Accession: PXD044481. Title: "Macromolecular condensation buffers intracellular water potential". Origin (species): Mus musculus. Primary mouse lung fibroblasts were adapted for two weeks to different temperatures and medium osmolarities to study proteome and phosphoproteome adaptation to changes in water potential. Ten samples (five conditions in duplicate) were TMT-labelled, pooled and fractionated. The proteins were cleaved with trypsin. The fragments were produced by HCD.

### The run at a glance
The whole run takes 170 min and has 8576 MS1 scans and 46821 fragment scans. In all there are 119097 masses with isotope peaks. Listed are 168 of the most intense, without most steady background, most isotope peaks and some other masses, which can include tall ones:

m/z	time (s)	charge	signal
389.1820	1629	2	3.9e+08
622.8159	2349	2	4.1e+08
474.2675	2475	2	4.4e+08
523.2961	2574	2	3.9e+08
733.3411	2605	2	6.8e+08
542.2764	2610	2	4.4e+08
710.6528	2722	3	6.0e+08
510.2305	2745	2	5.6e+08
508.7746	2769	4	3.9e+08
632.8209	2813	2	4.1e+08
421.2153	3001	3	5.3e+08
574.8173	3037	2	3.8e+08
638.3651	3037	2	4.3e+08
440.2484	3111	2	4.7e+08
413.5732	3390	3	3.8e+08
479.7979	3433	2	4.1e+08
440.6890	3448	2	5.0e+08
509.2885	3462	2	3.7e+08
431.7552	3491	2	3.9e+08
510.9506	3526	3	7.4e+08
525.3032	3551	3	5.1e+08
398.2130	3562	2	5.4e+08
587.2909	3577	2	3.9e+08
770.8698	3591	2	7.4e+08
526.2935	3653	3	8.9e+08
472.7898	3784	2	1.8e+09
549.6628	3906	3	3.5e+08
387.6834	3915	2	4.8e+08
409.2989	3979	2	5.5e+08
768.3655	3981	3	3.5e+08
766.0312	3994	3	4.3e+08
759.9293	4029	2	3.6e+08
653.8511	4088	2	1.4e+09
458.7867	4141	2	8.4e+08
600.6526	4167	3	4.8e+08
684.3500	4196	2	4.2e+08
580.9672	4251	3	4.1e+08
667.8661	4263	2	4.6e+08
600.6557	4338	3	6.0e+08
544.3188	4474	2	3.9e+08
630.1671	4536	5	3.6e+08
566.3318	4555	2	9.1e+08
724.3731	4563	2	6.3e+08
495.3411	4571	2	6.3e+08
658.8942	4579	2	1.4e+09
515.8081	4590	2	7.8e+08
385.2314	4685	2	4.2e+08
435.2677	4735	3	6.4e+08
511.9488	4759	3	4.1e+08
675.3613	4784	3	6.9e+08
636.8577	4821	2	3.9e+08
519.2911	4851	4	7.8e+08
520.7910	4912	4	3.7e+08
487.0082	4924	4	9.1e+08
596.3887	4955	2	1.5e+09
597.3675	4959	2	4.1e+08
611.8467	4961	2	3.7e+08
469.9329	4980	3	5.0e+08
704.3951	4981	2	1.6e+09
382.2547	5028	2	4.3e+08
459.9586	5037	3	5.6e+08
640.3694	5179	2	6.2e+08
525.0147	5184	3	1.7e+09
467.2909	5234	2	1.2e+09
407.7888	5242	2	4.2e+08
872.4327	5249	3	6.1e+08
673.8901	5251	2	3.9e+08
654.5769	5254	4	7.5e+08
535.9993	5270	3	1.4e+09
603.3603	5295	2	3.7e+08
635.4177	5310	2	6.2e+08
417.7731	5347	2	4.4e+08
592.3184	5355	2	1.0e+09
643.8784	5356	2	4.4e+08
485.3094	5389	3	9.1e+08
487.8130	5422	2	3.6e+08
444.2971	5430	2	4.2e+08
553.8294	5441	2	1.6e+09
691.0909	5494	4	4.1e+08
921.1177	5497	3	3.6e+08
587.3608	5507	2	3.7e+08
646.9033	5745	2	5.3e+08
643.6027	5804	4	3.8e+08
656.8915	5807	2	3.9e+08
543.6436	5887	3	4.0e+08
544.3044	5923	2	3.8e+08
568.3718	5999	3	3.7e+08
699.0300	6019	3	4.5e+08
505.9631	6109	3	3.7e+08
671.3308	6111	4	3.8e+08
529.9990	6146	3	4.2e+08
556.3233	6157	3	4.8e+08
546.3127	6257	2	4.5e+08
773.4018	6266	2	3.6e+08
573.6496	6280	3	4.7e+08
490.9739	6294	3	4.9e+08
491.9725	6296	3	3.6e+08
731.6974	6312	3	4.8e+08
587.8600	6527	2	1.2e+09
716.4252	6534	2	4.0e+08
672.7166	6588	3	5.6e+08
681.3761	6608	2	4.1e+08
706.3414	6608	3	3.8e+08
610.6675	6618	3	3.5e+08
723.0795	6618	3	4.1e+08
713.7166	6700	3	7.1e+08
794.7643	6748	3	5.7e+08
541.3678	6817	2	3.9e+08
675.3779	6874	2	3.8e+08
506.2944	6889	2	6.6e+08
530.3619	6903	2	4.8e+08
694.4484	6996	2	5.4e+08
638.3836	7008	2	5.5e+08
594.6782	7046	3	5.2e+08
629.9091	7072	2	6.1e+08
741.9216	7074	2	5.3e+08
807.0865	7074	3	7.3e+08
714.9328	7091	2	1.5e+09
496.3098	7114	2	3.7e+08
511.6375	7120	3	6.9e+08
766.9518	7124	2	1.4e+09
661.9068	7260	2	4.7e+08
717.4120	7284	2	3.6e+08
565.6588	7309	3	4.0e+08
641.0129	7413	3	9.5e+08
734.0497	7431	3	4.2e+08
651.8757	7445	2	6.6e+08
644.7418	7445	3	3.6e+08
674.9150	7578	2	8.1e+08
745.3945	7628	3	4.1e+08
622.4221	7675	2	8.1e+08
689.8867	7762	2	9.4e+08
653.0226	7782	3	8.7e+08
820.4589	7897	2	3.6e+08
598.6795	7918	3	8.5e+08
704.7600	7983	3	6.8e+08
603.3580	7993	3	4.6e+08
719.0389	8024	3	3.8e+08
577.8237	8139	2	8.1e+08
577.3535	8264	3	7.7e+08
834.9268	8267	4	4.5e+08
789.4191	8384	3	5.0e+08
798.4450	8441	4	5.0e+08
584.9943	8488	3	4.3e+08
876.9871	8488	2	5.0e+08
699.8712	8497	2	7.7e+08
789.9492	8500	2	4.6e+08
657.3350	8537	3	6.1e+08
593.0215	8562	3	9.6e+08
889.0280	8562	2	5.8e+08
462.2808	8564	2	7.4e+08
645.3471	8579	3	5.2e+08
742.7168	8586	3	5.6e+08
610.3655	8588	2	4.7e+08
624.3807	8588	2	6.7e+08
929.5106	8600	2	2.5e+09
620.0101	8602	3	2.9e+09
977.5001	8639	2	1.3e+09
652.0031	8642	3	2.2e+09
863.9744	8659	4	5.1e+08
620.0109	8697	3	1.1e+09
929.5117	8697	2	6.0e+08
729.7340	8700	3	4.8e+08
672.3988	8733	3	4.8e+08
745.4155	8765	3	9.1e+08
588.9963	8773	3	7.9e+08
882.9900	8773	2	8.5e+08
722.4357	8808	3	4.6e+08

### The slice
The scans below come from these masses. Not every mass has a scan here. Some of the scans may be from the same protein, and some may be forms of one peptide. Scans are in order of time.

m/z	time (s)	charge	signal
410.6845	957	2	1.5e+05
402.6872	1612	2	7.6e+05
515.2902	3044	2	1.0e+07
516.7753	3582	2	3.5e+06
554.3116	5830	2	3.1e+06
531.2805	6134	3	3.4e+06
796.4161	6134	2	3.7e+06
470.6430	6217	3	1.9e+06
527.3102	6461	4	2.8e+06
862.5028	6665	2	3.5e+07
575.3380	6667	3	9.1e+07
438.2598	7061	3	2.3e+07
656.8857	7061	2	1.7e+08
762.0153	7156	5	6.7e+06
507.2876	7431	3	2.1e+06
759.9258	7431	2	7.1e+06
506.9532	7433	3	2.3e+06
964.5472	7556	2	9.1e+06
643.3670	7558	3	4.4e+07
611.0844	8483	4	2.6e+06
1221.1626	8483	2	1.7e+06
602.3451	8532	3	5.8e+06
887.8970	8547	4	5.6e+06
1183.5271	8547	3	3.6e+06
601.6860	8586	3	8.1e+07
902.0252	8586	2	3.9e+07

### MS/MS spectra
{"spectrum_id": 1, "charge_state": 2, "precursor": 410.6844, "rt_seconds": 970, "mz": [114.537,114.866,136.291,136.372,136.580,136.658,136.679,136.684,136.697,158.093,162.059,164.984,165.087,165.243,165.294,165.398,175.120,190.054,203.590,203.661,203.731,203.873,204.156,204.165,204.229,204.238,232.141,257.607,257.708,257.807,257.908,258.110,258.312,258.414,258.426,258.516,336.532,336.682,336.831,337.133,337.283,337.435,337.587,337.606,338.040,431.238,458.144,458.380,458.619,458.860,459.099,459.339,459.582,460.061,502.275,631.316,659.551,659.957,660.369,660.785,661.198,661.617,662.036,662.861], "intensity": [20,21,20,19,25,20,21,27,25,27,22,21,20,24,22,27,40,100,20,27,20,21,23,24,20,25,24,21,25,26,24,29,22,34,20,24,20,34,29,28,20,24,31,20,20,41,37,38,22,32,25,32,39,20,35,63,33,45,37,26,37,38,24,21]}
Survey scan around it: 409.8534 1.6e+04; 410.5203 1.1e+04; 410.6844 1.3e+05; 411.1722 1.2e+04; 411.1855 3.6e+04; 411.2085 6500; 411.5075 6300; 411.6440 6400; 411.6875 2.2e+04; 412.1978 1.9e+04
Hits: {"[+42.0106]-M[+15.9949]EAAQGR": "99%"}
Source protein: BLOC-1-related complex subunit 6 (Borcs6, Q9D6W8)
Fragment matches:
190.054 b1
631.316 y6
431.238 y4
175.120 y1
502.275 y5
158.093 y1-NH3
232.141 y2
162.059 a1

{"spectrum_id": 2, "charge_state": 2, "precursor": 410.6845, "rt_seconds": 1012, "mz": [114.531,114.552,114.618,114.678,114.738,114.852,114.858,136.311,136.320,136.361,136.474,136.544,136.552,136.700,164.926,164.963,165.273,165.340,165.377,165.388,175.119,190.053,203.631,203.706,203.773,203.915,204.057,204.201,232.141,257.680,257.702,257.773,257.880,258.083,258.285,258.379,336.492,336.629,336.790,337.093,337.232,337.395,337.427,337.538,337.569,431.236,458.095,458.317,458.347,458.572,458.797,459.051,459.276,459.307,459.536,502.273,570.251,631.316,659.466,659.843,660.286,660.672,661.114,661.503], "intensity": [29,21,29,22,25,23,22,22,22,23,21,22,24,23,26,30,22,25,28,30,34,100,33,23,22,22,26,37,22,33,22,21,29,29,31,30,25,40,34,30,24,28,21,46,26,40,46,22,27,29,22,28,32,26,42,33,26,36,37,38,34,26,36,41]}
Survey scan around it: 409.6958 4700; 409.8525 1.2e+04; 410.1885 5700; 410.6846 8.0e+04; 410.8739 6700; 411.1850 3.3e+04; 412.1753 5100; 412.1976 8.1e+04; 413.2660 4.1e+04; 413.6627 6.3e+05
Same precursor as scan 1. The peaks in common include scan 1's b1, y1, y2, y4, y5 and y6.
Hits: {"[+42.0106]-M[+15.9949]EAAQGR": "90%"}
Source protein: BLOC-1-related complex subunit 6 (Borcs6, Q9D6W8)
Fragment matches:
190.053 b1
431.236 y4
631.316 y6
175.119 y1
502.273 y5
232.141 y2

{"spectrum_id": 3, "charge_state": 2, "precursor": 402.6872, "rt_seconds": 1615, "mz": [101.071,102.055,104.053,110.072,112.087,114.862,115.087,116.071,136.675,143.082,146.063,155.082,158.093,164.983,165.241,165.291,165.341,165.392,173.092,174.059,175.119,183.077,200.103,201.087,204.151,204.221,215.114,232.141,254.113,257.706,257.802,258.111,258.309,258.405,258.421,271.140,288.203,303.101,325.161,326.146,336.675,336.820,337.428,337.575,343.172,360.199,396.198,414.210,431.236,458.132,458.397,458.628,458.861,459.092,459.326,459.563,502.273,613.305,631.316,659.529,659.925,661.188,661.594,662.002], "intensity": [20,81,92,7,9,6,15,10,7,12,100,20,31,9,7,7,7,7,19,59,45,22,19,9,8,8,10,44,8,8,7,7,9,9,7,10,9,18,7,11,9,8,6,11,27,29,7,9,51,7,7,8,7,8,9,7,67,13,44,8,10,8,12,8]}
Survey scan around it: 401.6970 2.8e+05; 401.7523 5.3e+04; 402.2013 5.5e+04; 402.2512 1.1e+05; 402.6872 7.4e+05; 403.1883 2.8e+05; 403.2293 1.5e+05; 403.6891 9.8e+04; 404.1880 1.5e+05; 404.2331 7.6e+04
Against scan 1, this peptide measures about 15.99 Da lighter. Recurring here: that scan's y1, y2, y4, y5 and y6. Shifted by that mass: that scan's b1 to 174.059.
Hits: {"[+42.0106]-MEAAQGR": "99%"}
Source protein: BLOC-1-related complex subunit 6 (Borcs6, Q9D6W8)
Fragment matches:
146.063 a1
104.053 Imm-M
102.055 Imm-E
502.273 y5
174.059 b1
431.236 y4
175.119 y1
232.141 y2
631.316 y6
158.093 y1-NH3
360.199 y3
343.172 y3-NH3
183.077 internal EA-H2O
101.071 Imm-Q
200.103 internal AQ
173.092 internal EA-CO
303.101 b2
115.087 internal AA-CO
613.305 y6-H2O
143.082 internal AA
271.140 internal AAQ
215.114 y2-NH3
414.210 y4-NH3
201.087 internal EA
112.087 Imm-R-NH3

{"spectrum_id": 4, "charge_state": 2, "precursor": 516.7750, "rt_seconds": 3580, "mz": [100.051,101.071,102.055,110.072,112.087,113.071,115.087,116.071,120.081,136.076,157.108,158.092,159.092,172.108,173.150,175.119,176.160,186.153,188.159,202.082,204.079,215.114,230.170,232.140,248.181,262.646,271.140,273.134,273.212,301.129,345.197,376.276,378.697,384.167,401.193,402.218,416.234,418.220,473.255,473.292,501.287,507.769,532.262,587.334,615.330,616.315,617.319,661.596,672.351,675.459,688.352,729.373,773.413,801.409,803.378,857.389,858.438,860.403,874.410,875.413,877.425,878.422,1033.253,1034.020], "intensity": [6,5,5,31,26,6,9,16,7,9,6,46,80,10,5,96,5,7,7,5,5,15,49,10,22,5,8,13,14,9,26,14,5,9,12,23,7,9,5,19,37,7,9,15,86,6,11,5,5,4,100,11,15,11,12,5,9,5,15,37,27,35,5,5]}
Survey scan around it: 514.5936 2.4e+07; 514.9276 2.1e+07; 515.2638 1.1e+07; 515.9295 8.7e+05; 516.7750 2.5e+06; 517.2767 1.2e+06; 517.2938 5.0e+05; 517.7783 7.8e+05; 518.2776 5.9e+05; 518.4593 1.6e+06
Hits: {"[+229.1629]-DGVNWGR": "99%"}
Source protein: Bcl-2-like protein 1 (Bcl2l1, Q64373) (or a close relative)
Fragment matches:
688.352 y6
175.119 y1
615.330 b4
159.092 Imm-W
230.170 cleaved tag
158.092 y1-NH3
501.287 b3
345.197 b1
112.087 Imm-R-NH3
402.218 b2
473.292 a3
215.114 y2-NH3
587.334 a4
773.413 a5
273.134 internal NW-CO
401.193 y3-NH3
801.409 b5
232.140 y2
418.220 y3
532.262 y4
858.438 b6
301.129 internal NW
271.140 internal GVN
507.769 p-H2O++
157.108 y1-H2O

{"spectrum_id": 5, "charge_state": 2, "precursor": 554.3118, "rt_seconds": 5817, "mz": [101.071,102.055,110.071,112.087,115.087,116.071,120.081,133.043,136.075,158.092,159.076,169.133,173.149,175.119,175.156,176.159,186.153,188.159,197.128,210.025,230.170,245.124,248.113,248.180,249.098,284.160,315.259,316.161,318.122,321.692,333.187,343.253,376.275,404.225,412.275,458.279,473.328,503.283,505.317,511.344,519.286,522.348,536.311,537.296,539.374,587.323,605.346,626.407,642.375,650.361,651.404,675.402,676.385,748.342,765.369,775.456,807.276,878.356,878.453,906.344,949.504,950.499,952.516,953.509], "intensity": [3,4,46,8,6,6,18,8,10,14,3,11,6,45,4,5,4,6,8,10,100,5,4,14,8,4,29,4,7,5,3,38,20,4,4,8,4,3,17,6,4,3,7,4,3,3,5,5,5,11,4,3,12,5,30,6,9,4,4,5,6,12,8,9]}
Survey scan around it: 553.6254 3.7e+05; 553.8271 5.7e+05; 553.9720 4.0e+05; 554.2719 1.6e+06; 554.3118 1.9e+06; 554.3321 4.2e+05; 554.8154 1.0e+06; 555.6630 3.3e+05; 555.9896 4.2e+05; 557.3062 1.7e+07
Hits: {"[+229.1629]-IPVSFC[+57.0215]R": "90%"}
Source protein: Leucine-rich repeat and calponin homology domain-containing protein 4 (Lrch4, Q921G6)
Fragment matches:
230.170 cleaved tag
175.119 y1
343.253 b1
765.369 y6
315.259 a1
120.081 Imm-F
158.092 y1-NH3
112.087 Imm-R-NH3
133.043 Imm-C(cam)
318.122 y2-NH3
626.407 b4
748.342 y6-NH3
284.160 internal PVS
539.374 b3

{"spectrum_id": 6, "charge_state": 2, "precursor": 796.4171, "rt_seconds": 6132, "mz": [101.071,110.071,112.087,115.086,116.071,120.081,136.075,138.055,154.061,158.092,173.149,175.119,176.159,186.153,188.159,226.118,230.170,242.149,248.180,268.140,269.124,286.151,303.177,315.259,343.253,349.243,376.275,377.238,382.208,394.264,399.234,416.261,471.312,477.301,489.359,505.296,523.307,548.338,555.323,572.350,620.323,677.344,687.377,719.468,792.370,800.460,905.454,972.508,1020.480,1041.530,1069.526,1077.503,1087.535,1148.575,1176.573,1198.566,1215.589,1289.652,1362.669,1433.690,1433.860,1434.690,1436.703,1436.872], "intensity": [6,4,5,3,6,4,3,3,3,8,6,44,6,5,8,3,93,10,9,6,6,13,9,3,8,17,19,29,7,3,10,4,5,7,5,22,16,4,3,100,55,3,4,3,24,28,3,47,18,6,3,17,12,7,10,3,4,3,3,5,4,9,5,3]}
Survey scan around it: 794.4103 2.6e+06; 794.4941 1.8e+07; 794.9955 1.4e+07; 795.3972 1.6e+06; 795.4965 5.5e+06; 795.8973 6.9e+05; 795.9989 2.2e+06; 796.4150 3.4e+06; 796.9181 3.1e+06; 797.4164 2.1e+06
Hits: {"[+229.1629]-FQN[+0.9840]GDIDGVLQR": "99%"}
Source protein: Mitochondrial 10-formyltetrahydrofolate dehydrogenase (Aldh1l2, Q8K009)
Fragment matches:
572.350 y5
230.170 cleaved tag
620.323 b3
972.508 y9
175.119 y1
377.238 b1
800.460 y7
792.370 b5
505.296 b2
1020.480 b7
349.243 a1
1077.503 b8
286.151 y2-NH3
1087.535 y10
1176.573 b9
242.149 internal LQ
399.234 y3-NH3
303.177 y2
158.092 y1-NH3
477.301 a2
1148.575 a9
101.071 Imm-Q
112.087 Imm-R-NH3
687.377 y6
120.081 Imm-F
416.261 y3
1215.589 y11
1069.526 y10-H2O
905.454 b6
677.344 b4
1198.566 y11-NH3
555.323 y5-NH3
1289.652 b10

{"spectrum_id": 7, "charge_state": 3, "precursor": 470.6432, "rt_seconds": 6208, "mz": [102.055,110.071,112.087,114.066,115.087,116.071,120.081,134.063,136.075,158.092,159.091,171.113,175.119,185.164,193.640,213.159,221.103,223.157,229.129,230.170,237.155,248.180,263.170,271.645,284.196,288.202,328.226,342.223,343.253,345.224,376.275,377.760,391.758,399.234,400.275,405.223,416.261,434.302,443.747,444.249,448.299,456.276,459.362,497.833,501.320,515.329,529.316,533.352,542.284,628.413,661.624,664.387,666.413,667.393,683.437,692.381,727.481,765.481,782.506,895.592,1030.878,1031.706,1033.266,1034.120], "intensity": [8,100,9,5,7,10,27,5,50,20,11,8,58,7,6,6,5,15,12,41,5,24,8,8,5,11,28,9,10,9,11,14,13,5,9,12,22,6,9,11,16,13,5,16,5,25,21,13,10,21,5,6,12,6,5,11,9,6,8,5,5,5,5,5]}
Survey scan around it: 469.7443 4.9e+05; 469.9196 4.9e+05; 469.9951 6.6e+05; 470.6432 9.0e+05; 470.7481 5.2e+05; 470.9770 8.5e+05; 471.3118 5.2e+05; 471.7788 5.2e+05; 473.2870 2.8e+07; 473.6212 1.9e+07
Hits: {"[+229.1629]-RSPLVLVAVAR": "99%"}
Source protein: Vacuolar fusion protein MON1 homolog A (Mon1a, Q6PDG8)
Fragment matches:
175.119 y1
230.170 cleaved tag
515.329 y5
416.261 y4
628.413 y6
158.092 y1-NH3
497.833 b7++
448.299 b6++
533.352 b8++
391.758 b5++
456.276 b2-NH3
666.413 b4-NH3
229.129 y2-NH3
342.223 b4++
112.087 Imm-R-NH3
345.224 y3
727.481 y7
782.506 b5
765.481 b5-NH3
193.640 b1++
683.437 b4
237.155 b2++
284.196 internal LVA
895.592 b6
399.234 y4-NH3

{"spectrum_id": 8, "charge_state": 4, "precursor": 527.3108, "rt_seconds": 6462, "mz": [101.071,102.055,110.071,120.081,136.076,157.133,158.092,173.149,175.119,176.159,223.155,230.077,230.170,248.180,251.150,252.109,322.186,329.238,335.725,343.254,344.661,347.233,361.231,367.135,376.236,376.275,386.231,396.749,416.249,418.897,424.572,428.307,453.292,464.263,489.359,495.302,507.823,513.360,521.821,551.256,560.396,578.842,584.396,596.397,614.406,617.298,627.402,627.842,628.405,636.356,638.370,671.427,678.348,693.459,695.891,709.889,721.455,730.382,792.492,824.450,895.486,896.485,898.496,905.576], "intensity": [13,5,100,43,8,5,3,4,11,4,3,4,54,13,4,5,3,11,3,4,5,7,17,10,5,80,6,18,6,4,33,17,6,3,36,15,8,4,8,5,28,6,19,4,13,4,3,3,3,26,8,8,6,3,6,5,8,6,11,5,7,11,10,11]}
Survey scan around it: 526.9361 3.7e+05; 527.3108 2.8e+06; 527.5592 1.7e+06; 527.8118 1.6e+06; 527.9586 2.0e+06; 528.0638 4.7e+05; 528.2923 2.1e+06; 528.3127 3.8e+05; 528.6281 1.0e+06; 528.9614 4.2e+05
Hits: {"[+229.1629]-VVVGHALHNDFQALK[+229.1629]": "99%"}
Source protein: Apoptosis-enhancing nuclease (Aen, Q9CZI9)
Fragment matches:
110.071 Imm-H
376.275 y1
230.170 cleaved tag
120.081 Imm-F
489.359 y2
424.572 b10+++
560.396 y3
636.356 b10++
584.396 b4
396.749 b6++
428.307 b2
361.231 b5++
101.071 Imm-Q
792.492 b6
905.576 b7
329.238 b1
367.135 internal HND
671.427 y4-NH3
521.821 b8++
721.455 b5
578.842 b9++
453.292 b7++
386.231 b9+++
252.109 internal HN
709.889 b11++
251.150 internal LH
230.077 internal ND
693.459 a5
627.842 b10-NH3++
322.186 internal HAL
223.155 internal LH-CO

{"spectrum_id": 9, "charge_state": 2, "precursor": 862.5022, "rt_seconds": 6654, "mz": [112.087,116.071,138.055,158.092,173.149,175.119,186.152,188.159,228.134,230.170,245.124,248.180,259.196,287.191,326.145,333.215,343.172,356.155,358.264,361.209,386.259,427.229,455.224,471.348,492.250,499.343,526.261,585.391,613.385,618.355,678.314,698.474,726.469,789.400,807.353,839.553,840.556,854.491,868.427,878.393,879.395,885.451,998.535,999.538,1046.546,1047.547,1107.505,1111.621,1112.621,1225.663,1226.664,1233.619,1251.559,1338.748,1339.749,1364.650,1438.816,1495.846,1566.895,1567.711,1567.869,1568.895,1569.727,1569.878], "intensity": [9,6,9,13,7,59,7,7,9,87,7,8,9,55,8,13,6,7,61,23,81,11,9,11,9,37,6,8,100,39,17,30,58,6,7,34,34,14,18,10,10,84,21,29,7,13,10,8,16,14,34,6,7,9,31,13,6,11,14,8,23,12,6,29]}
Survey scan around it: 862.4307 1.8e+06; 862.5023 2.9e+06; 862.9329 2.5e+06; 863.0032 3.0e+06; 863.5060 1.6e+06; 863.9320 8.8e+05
Hits: {"[+229.1629]-GVINIIPGSGGVAGQR": "90%"}
Source protein: Mitochondrial 10-formyltetrahydrofolate dehydrogenase (Aldh1l2, Q8K009)
Fragment matches:
613.385 b4
230.170 cleaved tag
885.451 y10
386.259 b2
358.264 a2
175.119 y1
726.469 b5
287.191 b1
499.343 b3
840.556 b6 13C
839.553 b6
698.474 a5
998.535 y11
868.427 y10-NH3
1225.663 y13
158.092 y1-NH3
471.348 a3
112.087 Imm-R-NH3
455.224 internal PGSGGV
259.196 a1
1338.748 y14
228.134 internal IN
585.391 a4
1111.621 y12
356.155 internal PGSGG
343.172 y3-NH3
Probably co-isolated: [+229.1629]-MMADEALDSGLVSR (2+, m/z 862.43): b2 492.250, y6 618.355, b4 678.314, b5 807.353, b6 878.393, y10 1046.546

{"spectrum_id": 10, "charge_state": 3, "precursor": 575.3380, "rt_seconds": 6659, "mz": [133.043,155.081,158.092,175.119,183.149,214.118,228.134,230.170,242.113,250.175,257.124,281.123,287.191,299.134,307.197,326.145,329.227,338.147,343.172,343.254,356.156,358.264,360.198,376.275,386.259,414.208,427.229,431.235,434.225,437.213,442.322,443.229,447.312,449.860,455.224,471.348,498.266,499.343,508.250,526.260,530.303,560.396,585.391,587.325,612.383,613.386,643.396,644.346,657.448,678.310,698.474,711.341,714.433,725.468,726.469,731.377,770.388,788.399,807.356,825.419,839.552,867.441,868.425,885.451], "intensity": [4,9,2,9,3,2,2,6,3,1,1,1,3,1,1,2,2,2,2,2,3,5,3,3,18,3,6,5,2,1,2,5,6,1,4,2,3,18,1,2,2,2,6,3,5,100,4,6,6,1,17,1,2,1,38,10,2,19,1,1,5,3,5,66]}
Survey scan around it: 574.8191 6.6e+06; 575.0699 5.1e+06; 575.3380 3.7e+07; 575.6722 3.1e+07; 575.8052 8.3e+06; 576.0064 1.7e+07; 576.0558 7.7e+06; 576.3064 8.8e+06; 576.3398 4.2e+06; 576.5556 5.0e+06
Same neutral mass as scan 9, in a different charge state and at about the same time. Shared peaks include that scan's b1, b2, b3, b4, b5, b6, y1 and y10.
Hits: {"[+229.1629]-GVINIIPGSGGVAGQR": "99%"}
Source protein: Mitochondrial 10-formyltetrahydrofolate dehydrogenase (Aldh1l2, Q8K009)
Fragment matches:
613.386 b4
885.451 y10
726.469 b5
788.399 y9
499.343 b3
386.259 b2
698.474 a5
731.377 y8
175.119 y1
155.081 internal PG
644.346 y7
585.391 a4
230.170 cleaved tag
431.235 y4
358.264 a2
868.425 y10-NH3
443.229 y10++
839.552 b6
455.224 internal PGSGGV
360.198 y3
242.113 internal PGS
587.325 y6
287.191 b1
356.156 internal PGSGG
867.441 y10-H2O
414.208 y4-NH3
471.348 a3
228.134 internal IN
158.092 y1-NH3
434.225 y10-H2O++
530.303 y5
770.388 y9-H2O
214.118 internal GGV
343.172 y3-NH3
299.134 internal PGSG
257.124 internal AGQ

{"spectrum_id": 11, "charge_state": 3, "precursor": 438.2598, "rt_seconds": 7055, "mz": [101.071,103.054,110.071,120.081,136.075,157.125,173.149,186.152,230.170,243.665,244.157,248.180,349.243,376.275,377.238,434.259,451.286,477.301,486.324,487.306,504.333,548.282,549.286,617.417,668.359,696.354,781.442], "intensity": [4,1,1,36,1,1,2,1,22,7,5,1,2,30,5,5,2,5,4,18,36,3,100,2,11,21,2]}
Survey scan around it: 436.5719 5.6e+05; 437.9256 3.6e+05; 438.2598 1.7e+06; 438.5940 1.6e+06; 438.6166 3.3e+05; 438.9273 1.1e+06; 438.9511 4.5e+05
Hits: {"[+229.1629]-FGDFIQK[+229.1629]": "99%"}
Source protein: Mitochondrial 10-formyltetrahydrofolate dehydrogenase (Aldh1l2, Q8K009)
Fragment matches:
549.286 b3
120.081 Imm-F
504.333 y2
376.275 y1
230.170 cleaved tag
696.354 b4
487.306 y2-NH3
668.359 a4
244.157 y2-NH3++
434.259 b2
377.238 b1
101.071 Imm-Q
486.324 y2-H2O
349.243 a1
617.417 y3

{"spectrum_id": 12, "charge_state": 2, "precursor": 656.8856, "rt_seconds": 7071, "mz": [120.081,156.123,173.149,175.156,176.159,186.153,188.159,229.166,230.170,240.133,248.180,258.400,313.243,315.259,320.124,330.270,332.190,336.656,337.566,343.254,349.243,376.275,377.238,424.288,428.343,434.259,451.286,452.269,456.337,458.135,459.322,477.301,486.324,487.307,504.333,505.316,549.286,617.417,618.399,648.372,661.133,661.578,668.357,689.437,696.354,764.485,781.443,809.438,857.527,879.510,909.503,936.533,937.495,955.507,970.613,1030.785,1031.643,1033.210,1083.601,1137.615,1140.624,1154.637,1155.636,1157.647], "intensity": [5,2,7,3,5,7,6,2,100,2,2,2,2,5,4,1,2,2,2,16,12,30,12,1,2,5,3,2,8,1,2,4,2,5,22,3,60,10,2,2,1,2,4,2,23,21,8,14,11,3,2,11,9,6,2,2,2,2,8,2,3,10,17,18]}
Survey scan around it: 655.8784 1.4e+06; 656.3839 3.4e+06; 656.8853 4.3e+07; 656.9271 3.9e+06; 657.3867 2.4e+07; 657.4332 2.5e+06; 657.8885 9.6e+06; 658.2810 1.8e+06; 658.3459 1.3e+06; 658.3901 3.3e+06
Same neutral mass as scan 11, at another charge and at about the same time. Shared peaks include scan 11's b1, b2, b3, b4, y1, y2 and y3.
Hits: {"[+229.1629]-FGDFIQK[+229.1629]": "99%"}
Source protein: Mitochondrial 10-formyltetrahydrofolate dehydrogenase (Aldh1l2, Q8K009)
Fragment matches:
230.170 cleaved tag
549.286 b3
376.275 y1
696.354 b4
504.333 y2
764.485 y4
809.438 b5
377.238 b1
349.243 a1
936.533 y6
617.417 y3
937.495 b6
781.443 a5
120.081 Imm-F
434.259 b2
487.307 y2-NH3
668.357 a4
320.124 internal GDF
879.510 y5
909.503 a6
486.324 y2-H2O
648.372 p-NH3++

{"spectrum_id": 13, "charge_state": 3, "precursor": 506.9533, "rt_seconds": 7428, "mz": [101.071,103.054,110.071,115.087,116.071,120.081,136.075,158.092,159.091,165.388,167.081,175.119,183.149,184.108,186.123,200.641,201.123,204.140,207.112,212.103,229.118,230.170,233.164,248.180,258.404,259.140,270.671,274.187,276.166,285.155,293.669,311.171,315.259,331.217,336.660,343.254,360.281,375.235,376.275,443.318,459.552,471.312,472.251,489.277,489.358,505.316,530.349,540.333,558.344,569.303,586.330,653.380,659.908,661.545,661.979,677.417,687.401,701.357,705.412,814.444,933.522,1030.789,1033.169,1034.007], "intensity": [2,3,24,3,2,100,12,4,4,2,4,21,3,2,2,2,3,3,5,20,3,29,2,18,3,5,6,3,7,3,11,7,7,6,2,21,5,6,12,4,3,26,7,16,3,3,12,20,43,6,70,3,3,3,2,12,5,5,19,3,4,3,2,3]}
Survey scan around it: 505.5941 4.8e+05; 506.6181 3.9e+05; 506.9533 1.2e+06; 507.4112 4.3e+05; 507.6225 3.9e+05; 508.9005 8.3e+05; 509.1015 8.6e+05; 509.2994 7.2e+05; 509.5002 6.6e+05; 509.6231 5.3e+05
Hits: {"[+229.1629]-LQSFLDPNVTR": "99%"}
Source protein: Formin-like protein 3 (Fmnl3, Q6ZPF4)
Fragment matches:
120.081 Imm-F
586.330 y5
558.344 b3
230.170 cleaved tag
471.312 b2
343.254 b1
175.119 y1
212.103 internal PN
540.333 b3-H2O
705.412 b4
489.277 y4
677.417 a4
530.349 a3
293.669 y5++
276.166 y2
315.259 a1
472.251 y4-NH3
311.171 internal PNV
375.235 y3
569.303 y5-NH3
701.357 y6
259.140 y2-NH3
687.401 b4-H2O
158.092 y1-NH3
443.318 a2
933.522 b6
229.118 internal LD
285.155 y5-NH3++
814.444 y7
201.123 internal VT
184.108 internal PN-CO
101.071 Imm-Q

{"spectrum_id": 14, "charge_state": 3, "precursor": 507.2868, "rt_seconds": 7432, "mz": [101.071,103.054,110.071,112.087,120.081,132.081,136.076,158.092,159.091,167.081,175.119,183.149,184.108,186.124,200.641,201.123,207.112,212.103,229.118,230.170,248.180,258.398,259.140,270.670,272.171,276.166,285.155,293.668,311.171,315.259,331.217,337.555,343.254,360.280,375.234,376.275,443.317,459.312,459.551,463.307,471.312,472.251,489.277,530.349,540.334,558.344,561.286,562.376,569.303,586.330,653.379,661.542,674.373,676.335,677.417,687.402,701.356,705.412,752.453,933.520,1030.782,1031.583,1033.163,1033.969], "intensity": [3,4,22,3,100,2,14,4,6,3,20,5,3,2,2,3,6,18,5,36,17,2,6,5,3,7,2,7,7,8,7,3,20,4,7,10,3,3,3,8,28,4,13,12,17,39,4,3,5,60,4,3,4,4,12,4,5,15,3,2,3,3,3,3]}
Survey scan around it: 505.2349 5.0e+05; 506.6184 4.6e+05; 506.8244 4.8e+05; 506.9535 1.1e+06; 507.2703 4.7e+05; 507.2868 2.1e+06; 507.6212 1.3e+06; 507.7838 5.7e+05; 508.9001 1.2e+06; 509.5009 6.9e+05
Hits: {"[+229.1629]-LQSFLDPNVTR at M+1": "99%"}
Source protein: Formin-like protein 3 (Fmnl3, Q6ZPF4)
Fragment matches:
120.081 Imm-F
586.330 y5
558.344 b3
230.170 cleaved tag
471.312 b2
175.119 y1
343.254 b1
212.103 internal PN
540.334 b3-H2O
705.412 b4
489.277 y4
677.417 a4
530.349 a3
315.259 a1
293.668 y5++
375.234 y3
311.171 internal PNV
276.166 y2
259.140 y2-NH3
701.356 y6
569.303 y5-NH3
229.118 internal LD
472.251 y4-NH3
158.092 y1-NH3
687.402 b4-H2O
443.317 a2
101.071 Imm-Q
201.123 internal VT
112.087 Imm-R-NH3
184.108 internal PN-CO
285.155 y5-NH3++
933.520 b6

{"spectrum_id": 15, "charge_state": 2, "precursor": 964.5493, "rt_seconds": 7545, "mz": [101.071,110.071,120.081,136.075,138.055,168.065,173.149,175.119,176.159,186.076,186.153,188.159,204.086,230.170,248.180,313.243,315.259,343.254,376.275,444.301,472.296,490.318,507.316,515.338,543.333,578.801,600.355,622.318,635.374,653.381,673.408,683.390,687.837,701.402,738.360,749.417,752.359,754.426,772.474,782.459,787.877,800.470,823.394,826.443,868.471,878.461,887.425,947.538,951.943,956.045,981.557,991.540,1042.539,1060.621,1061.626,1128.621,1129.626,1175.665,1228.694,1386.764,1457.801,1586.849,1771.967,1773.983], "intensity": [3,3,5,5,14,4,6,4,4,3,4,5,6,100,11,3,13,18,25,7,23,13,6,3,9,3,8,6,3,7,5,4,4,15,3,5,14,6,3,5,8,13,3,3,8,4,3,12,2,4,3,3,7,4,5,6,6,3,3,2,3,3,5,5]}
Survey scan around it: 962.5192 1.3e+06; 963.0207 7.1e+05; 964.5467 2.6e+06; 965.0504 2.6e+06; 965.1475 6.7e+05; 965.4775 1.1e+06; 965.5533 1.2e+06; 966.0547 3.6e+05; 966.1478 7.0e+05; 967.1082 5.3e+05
Hits: {"[+229.1629]-LEAGTVFINTYNK[+229.1629]": "99%"}
Source protein: Mitochondrial 10-formyltetrahydrofolate dehydrogenase (Aldh1l2, Q8K009)
Fragment matches:
230.170 cleaved tag
376.275 y1
472.296 b2
343.254 b1
701.402 b5
315.259 a1
490.318 y2
800.470 b6
947.538 b7
543.333 b3
868.471 y5
600.355 b4
653.381 y3
444.301 a2
1129.626 y7 13C
754.426 y4
1128.621 y7
120.081 Imm-F
136.075 Imm-Y
673.408 a5
782.459 b6-H2O
683.390 b5-H2O
1060.621 b8
981.557 y6
635.374 y3-H2O
772.474 a6
515.338 a3

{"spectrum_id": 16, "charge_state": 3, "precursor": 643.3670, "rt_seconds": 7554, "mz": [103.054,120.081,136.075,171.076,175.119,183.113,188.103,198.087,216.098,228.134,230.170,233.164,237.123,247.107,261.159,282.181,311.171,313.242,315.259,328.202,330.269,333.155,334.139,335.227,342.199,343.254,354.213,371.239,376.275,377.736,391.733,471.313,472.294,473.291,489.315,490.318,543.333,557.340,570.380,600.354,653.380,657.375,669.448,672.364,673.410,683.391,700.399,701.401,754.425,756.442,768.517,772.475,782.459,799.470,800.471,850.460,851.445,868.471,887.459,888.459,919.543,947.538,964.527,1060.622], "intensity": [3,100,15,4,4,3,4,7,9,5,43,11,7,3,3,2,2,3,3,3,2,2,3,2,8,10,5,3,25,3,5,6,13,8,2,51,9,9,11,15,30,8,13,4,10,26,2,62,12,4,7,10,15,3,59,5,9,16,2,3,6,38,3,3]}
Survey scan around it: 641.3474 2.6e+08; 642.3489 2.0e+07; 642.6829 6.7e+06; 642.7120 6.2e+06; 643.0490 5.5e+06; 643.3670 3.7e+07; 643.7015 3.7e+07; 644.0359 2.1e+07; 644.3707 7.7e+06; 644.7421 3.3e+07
The same neutral mass as scan 15, at another charge and at about the same time. Shared peaks include that scan's b6, b7, b8, y1, y2, y3, y4 and y5.
Hits: {"[+229.1629]-LEAGTVFINTYNK[+229.1629]": "99%"}
Source protein: Mitochondrial 10-formyltetrahydrofolate dehydrogenase (Aldh1l2, Q8K009)
Fragment matches:
120.081 Imm-F
701.401 b5
800.471 b6
490.318 y2
230.170 cleaved tag
947.538 b7
653.380 y3
683.391 b5-H2O
376.275 y1
868.471 y5
600.354 b4
782.459 b6-H2O
136.075 Imm-Y
472.294 b2
754.425 y4
233.164 internal FI-CO
673.410 a5
343.254 b1
772.475 a6
851.445 y5-NH3
216.098 internal NT
543.333 b3
473.291 y2-NH3
198.087 internal NT-H2O
919.543 a7
850.460 y5-H2O
228.134 internal IN
188.103 internal NT-CO
315.259 a1
261.159 internal FI
1060.622 b8
964.527 y6-NH3

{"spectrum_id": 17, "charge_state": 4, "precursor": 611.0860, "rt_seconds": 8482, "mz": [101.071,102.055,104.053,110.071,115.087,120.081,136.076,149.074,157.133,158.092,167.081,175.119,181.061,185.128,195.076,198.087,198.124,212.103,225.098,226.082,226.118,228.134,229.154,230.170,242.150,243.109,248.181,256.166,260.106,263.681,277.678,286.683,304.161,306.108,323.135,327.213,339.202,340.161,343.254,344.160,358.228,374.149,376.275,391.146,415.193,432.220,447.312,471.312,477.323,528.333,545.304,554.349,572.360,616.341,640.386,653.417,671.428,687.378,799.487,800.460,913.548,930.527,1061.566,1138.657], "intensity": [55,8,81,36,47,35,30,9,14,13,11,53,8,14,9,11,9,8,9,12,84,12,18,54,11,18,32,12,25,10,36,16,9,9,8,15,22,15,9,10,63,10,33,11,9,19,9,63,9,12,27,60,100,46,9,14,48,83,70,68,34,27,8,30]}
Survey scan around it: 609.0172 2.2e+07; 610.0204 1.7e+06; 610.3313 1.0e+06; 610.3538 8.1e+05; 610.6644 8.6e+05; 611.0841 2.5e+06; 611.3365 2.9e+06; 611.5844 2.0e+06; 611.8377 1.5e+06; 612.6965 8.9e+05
Hits: {"[+229.1629]-QLTVQMMQNPQILAALQER": "99%"}
Source protein: Nucleosome assembly protein 1-like 1 (Nap1l1, P28656)
Fragment matches:
572.360 b3
226.118 internal PQ
687.378 y6
104.053 Imm-M
799.487 b5
800.460 y7
471.312 b2
358.228 b1
554.349 b3-H2O
101.071 Imm-Q
230.170 cleaved tag
175.119 y1
671.428 b4
616.341 y5
913.548 y8
1138.657 y10
545.304 y4
930.527 b6
260.106 internal QM
339.202 internal PQI
432.220 y3
243.109 internal QN
340.161 internal QNP
653.417 b4-H2O
157.133 internal LA-CO
185.128 internal LA
158.092 y1-NH3
256.166 internal LAA
228.134 internal VQ
391.146 internal QMM
242.150 internal QI
374.149 internal MQN
198.124 internal PQ-CO
304.161 y2
415.193 y3-NH3
1061.566 b7
212.103 internal NP
102.055 Imm-E

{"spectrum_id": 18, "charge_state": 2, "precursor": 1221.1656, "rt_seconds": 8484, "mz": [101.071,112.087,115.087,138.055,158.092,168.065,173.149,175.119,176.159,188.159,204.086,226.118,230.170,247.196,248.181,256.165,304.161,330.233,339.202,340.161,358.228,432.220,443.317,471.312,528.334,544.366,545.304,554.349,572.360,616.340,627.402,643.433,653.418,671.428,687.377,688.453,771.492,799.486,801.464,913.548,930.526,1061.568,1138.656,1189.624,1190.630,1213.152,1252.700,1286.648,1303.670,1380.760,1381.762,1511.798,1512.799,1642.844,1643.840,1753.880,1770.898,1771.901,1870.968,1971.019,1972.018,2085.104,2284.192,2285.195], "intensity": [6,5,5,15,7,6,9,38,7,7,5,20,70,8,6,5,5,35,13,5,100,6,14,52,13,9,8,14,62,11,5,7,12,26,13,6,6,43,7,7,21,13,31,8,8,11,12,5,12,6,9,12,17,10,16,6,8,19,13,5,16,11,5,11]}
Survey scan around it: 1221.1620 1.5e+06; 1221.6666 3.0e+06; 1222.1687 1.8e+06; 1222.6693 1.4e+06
Same neutral mass as scan 17, at another charge and at about the same time. Recurring here: that scan's y1, y2, y3, y4, y5, y6, y8 and y10.
Hits: {"[+229.1629]-QLTVQMMQNPQILAALQER": "99%"}
Source protein: Nucleosome assembly protein 1-like 1 (Nap1l1, P28656)
Fragment matches:
358.228 b1
230.170 cleaved tag
572.360 b3
471.312 b2
799.486 b5
175.119 y1
330.233 a1
1138.656 y10
671.428 b4
930.526 b6
226.118 internal PQ
1512.799 y13 13C
1643.840 y14 13C
443.317 a2
554.349 b3-H2O
687.377 y6
339.202 internal PQI
1061.568 b7
1252.700 y11
653.418 b4-H2O
1303.670 b9
1511.798 y13
616.340 y5
1642.844 y14
1381.762 y12 13C
544.366 a3
545.304 y4
1190.630 b8 13C
1770.898 y15
1189.624 b8
643.433 a4
158.092 y1-NH3
913.548 y8
1380.760 y12
432.220 y3
101.071 Imm-Q
1753.880 y15-NH3
771.492 a5
256.165 internal LAA
1286.648 b9-NH3
304.161 y2
340.161 internal QNP
1971.019 y17
112.087 Imm-R-NH3

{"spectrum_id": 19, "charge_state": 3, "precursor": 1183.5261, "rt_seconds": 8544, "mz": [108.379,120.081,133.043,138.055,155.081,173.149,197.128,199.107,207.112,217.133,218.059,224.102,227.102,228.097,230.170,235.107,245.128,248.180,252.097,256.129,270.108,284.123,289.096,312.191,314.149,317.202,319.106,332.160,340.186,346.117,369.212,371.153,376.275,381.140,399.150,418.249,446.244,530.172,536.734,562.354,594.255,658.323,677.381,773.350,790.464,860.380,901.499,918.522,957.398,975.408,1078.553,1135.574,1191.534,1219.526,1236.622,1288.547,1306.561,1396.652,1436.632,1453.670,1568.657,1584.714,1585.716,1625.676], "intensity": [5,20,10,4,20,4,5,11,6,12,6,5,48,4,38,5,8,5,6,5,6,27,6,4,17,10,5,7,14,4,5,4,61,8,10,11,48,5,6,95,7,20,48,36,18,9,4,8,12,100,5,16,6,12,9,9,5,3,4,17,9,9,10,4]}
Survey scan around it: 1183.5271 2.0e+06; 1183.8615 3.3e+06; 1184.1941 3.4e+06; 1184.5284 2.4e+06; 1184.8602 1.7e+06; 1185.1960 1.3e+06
Hits: {"[+229.1629]-SEPDDSDPFSFDGPEIMGC[+57.0215]TGC[+57.0215]QIDWK[+229.1629]": "99%"}
Source protein: Nucleosome assembly protein 1-like 1 (Nap1l1, P28656)
Fragment matches:
975.408 b7
562.354 y2
376.275 y1
227.102 internal EP
677.381 y3
446.244 b2
230.170 cleaved tag
773.350 b5
284.123 internal GPE
120.081 Imm-F
155.081 internal GP
658.323 b4
790.464 y4
314.149 internal PFS-H2O
1453.670 y10
1135.574 y7
340.186 internal PEI
217.133 internal PF-CO
1219.526 b9
957.398 b7-H2O
199.107 internal EP-CO
418.249 a2
317.202 b1
399.150 internal DGPE
1585.716 y11 13C
133.043 Imm-C(cam)
860.380 b6
1288.547 b10-H2O
1568.657 b12
1236.622 y8
1584.714 y11
918.522 y5
245.128 internal PF
594.255 internal PFSFD
332.160 internal PFS
270.108 internal DGP
289.096 internal C[+57.0215]Q
1191.534 a9
218.059 internal GC[+57.0215]
207.112 internal FS-CO
319.106 internal GC[+57.0215]T
235.107 internal FS
1078.553 y6
1306.561 b10
530.172 internal PDDSD
1625.676 b13
346.117 internal GC[+57.0215]Q
901.499 y5-NH3
1396.652 y9

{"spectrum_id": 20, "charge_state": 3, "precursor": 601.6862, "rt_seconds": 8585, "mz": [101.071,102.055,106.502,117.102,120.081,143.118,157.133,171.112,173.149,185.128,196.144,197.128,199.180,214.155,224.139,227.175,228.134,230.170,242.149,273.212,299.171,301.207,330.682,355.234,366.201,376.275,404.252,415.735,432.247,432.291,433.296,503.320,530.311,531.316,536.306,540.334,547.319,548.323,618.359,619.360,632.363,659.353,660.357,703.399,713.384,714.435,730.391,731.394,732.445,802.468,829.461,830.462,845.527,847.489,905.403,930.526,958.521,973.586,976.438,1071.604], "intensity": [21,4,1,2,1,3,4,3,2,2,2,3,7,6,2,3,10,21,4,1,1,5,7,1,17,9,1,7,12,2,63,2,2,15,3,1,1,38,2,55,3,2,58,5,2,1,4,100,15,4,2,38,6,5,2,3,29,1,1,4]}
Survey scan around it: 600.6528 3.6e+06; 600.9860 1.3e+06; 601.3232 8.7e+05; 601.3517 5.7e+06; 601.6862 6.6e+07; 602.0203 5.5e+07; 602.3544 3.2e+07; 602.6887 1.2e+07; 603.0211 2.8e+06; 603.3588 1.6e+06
Hits: {"[+229.1629]-AMVEAVQLIADGK[+229.1629]": "99%"}
Source protein: Mitochondrial 10-formyltetrahydrofolate dehydrogenase (Aldh1l2, Q8K009)
Fragment matches:
731.394 b5
433.296 y2
660.357 b4
619.360 y4
548.323 y3
830.462 b6
958.521 b7
101.071 Imm-Q
230.170 cleaved tag
732.445 y5
531.316 b3
432.247 b2
228.134 internal VQ
376.275 y1
199.180 internal LI-CO
845.527 y6
214.155 internal QL-CO
301.207 b1
703.399 a5
102.055 Imm-E
802.468 a6
242.149 internal QL
157.133 internal IA-CO
1071.604 b8
171.112 internal AV
632.363 a4
143.118 internal AV-CO
930.526 a7
227.175 internal LI
530.311 y3-H2O
503.320 a3
185.128 internal IA
713.384 b5-H2O
299.171 internal AVQ
273.212 a1
714.435 y5-H2O
404.252 a2
355.234 internal QLI
973.586 y7

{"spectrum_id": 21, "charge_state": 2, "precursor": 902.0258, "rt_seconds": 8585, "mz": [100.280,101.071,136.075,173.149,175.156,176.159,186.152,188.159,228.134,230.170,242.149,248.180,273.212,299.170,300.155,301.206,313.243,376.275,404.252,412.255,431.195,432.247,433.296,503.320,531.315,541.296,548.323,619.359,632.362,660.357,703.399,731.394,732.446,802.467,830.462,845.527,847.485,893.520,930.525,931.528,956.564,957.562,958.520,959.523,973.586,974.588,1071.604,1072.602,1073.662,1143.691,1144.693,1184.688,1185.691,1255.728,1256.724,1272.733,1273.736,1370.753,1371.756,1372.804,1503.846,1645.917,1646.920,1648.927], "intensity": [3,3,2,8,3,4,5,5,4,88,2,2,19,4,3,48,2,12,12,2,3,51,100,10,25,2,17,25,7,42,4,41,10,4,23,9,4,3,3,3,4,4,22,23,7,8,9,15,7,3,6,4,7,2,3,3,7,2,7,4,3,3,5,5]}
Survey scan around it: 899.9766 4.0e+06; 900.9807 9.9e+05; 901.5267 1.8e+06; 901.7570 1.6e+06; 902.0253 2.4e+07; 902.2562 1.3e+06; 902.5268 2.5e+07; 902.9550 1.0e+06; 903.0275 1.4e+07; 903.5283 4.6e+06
The same neutral mass as scan 20, at another charge and at about the same time. Recurring here: scan 20's b8, y1, y2, y3, y4, y5, y6 and y7.
Hits: {"[+229.1629]-AMVEAVQLIADGK[+229.1629]": "99%"}
Source protein: Mitochondrial 10-formyltetrahydrofolate dehydrogenase (Aldh1l2, Q8K009)
Fragment matches:
433.296 y2
230.170 cleaved tag
432.247 b2
301.206 b1
660.357 b4
731.394 b5
619.359 y4
531.315 b3
830.462 b6
959.523 b7 13C
958.520 b7
273.212 a1
548.323 y3
376.275 y1
404.252 a2
503.320 a3
732.446 y5
1071.604 b8
845.527 y6
973.586 y7
632.362 a4
703.399 a5
957.562 y7-NH3 13C
956.564 y7-NH3
802.467 a6
299.170 internal AVQ
228.134 internal VQ
1184.688 b9
300.155 internal VEA
1143.691 y9
1272.733 y10
431.195 internal MVEA
931.528 a7 13C
101.071 Imm-Q
1256.724 b10 13C
930.525 a7
242.149 internal QL
1370.753 b11
412.255 internal AVQL
1255.728 b10

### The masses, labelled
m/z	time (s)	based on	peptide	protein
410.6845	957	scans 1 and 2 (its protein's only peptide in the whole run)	[+42.0106]-M[+15.9949]EAAQGR	Borcs6 (rests on one peptide)
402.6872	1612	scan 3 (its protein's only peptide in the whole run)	[+42.0106]-MEAAQGR	Borcs6 (rests on one peptide)
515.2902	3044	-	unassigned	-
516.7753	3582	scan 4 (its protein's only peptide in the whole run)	[+229.1629]-DGVNWGR	Bcl2l1 (or a close relative) (rests on one peptide)
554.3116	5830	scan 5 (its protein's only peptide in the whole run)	[+229.1629]-IPVSFC[+57.0215]R	Lrch4 (rests on one peptide)
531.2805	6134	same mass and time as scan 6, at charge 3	[+229.1629]-FQN[+0.9840]GDIDGVLQR	Aldh1l2
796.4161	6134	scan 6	[+229.1629]-FQN[+0.9840]GDIDGVLQR	Aldh1l2
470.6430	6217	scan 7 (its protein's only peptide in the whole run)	[+229.1629]-RSPLVLVAVAR	Mon1a (rests on one peptide)
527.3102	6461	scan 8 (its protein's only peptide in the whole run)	[+229.1629]-VVVGHALHNDFQALK[+229.1629]	Aen (rests on one peptide)
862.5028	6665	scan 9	[+229.1629]-GVINIIPGSGGVAGQR	Aldh1l2
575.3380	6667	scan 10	[+229.1629]-GVINIIPGSGGVAGQR	Aldh1l2
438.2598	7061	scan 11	[+229.1629]-FGDFIQK[+229.1629]	Aldh1l2
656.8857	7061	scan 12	[+229.1629]-FGDFIQK[+229.1629]	Aldh1l2
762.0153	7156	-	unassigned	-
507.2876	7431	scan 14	[+229.1629]-LQSFLDPNVTR at M+1	Fmnl3
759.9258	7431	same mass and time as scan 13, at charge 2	[+229.1629]-LQSFLDPNVTR	Fmnl3
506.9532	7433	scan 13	[+229.1629]-LQSFLDPNVTR	Fmnl3
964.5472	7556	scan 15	[+229.1629]-LEAGTVFINTYNK[+229.1629]	Aldh1l2
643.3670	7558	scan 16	[+229.1629]-LEAGTVFINTYNK[+229.1629]	Aldh1l2
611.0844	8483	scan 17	[+229.1629]-QLTVQMMQNPQILAALQER	Nap1l1
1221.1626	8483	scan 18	[+229.1629]-QLTVQMMQNPQILAALQER	Nap1l1
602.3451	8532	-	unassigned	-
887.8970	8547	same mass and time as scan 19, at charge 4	[+229.1629]-SEPDDSDPFSFDGPEIMGC[+57.0215]TGC[+57.0215]QIDWK[+229.1629]	Nap1l1
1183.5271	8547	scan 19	[+229.1629]-SEPDDSDPFSFDGPEIMGC[+57.0215]TGC[+57.0215]QIDWK[+229.1629]	Nap1l1
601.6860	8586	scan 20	[+229.1629]-AMVEAVQLIADGK[+229.1629]	Aldh1l2
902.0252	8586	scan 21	[+229.1629]-AMVEAVQLIADGK[+229.1629]	Aldh1l2

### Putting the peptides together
- Scans 6, 9, 10, 11, 12, 15, 16, 20 and 21: 5 peptides of Mitochondrial 10-formyltetrahydrofolate dehydrogenase (Aldh1l2, Q8K009). These scans cover residues 197-209, 405-411, 642-657, 836-847 and 874-886 of its 923 residues.
- Scans 17, 18 and 19: 2 peptides of Nucleosome assembly protein 1-like 1 (Nap1l1, P28656). These scans cover residues 37-55 and 237-263 of its 391 residues.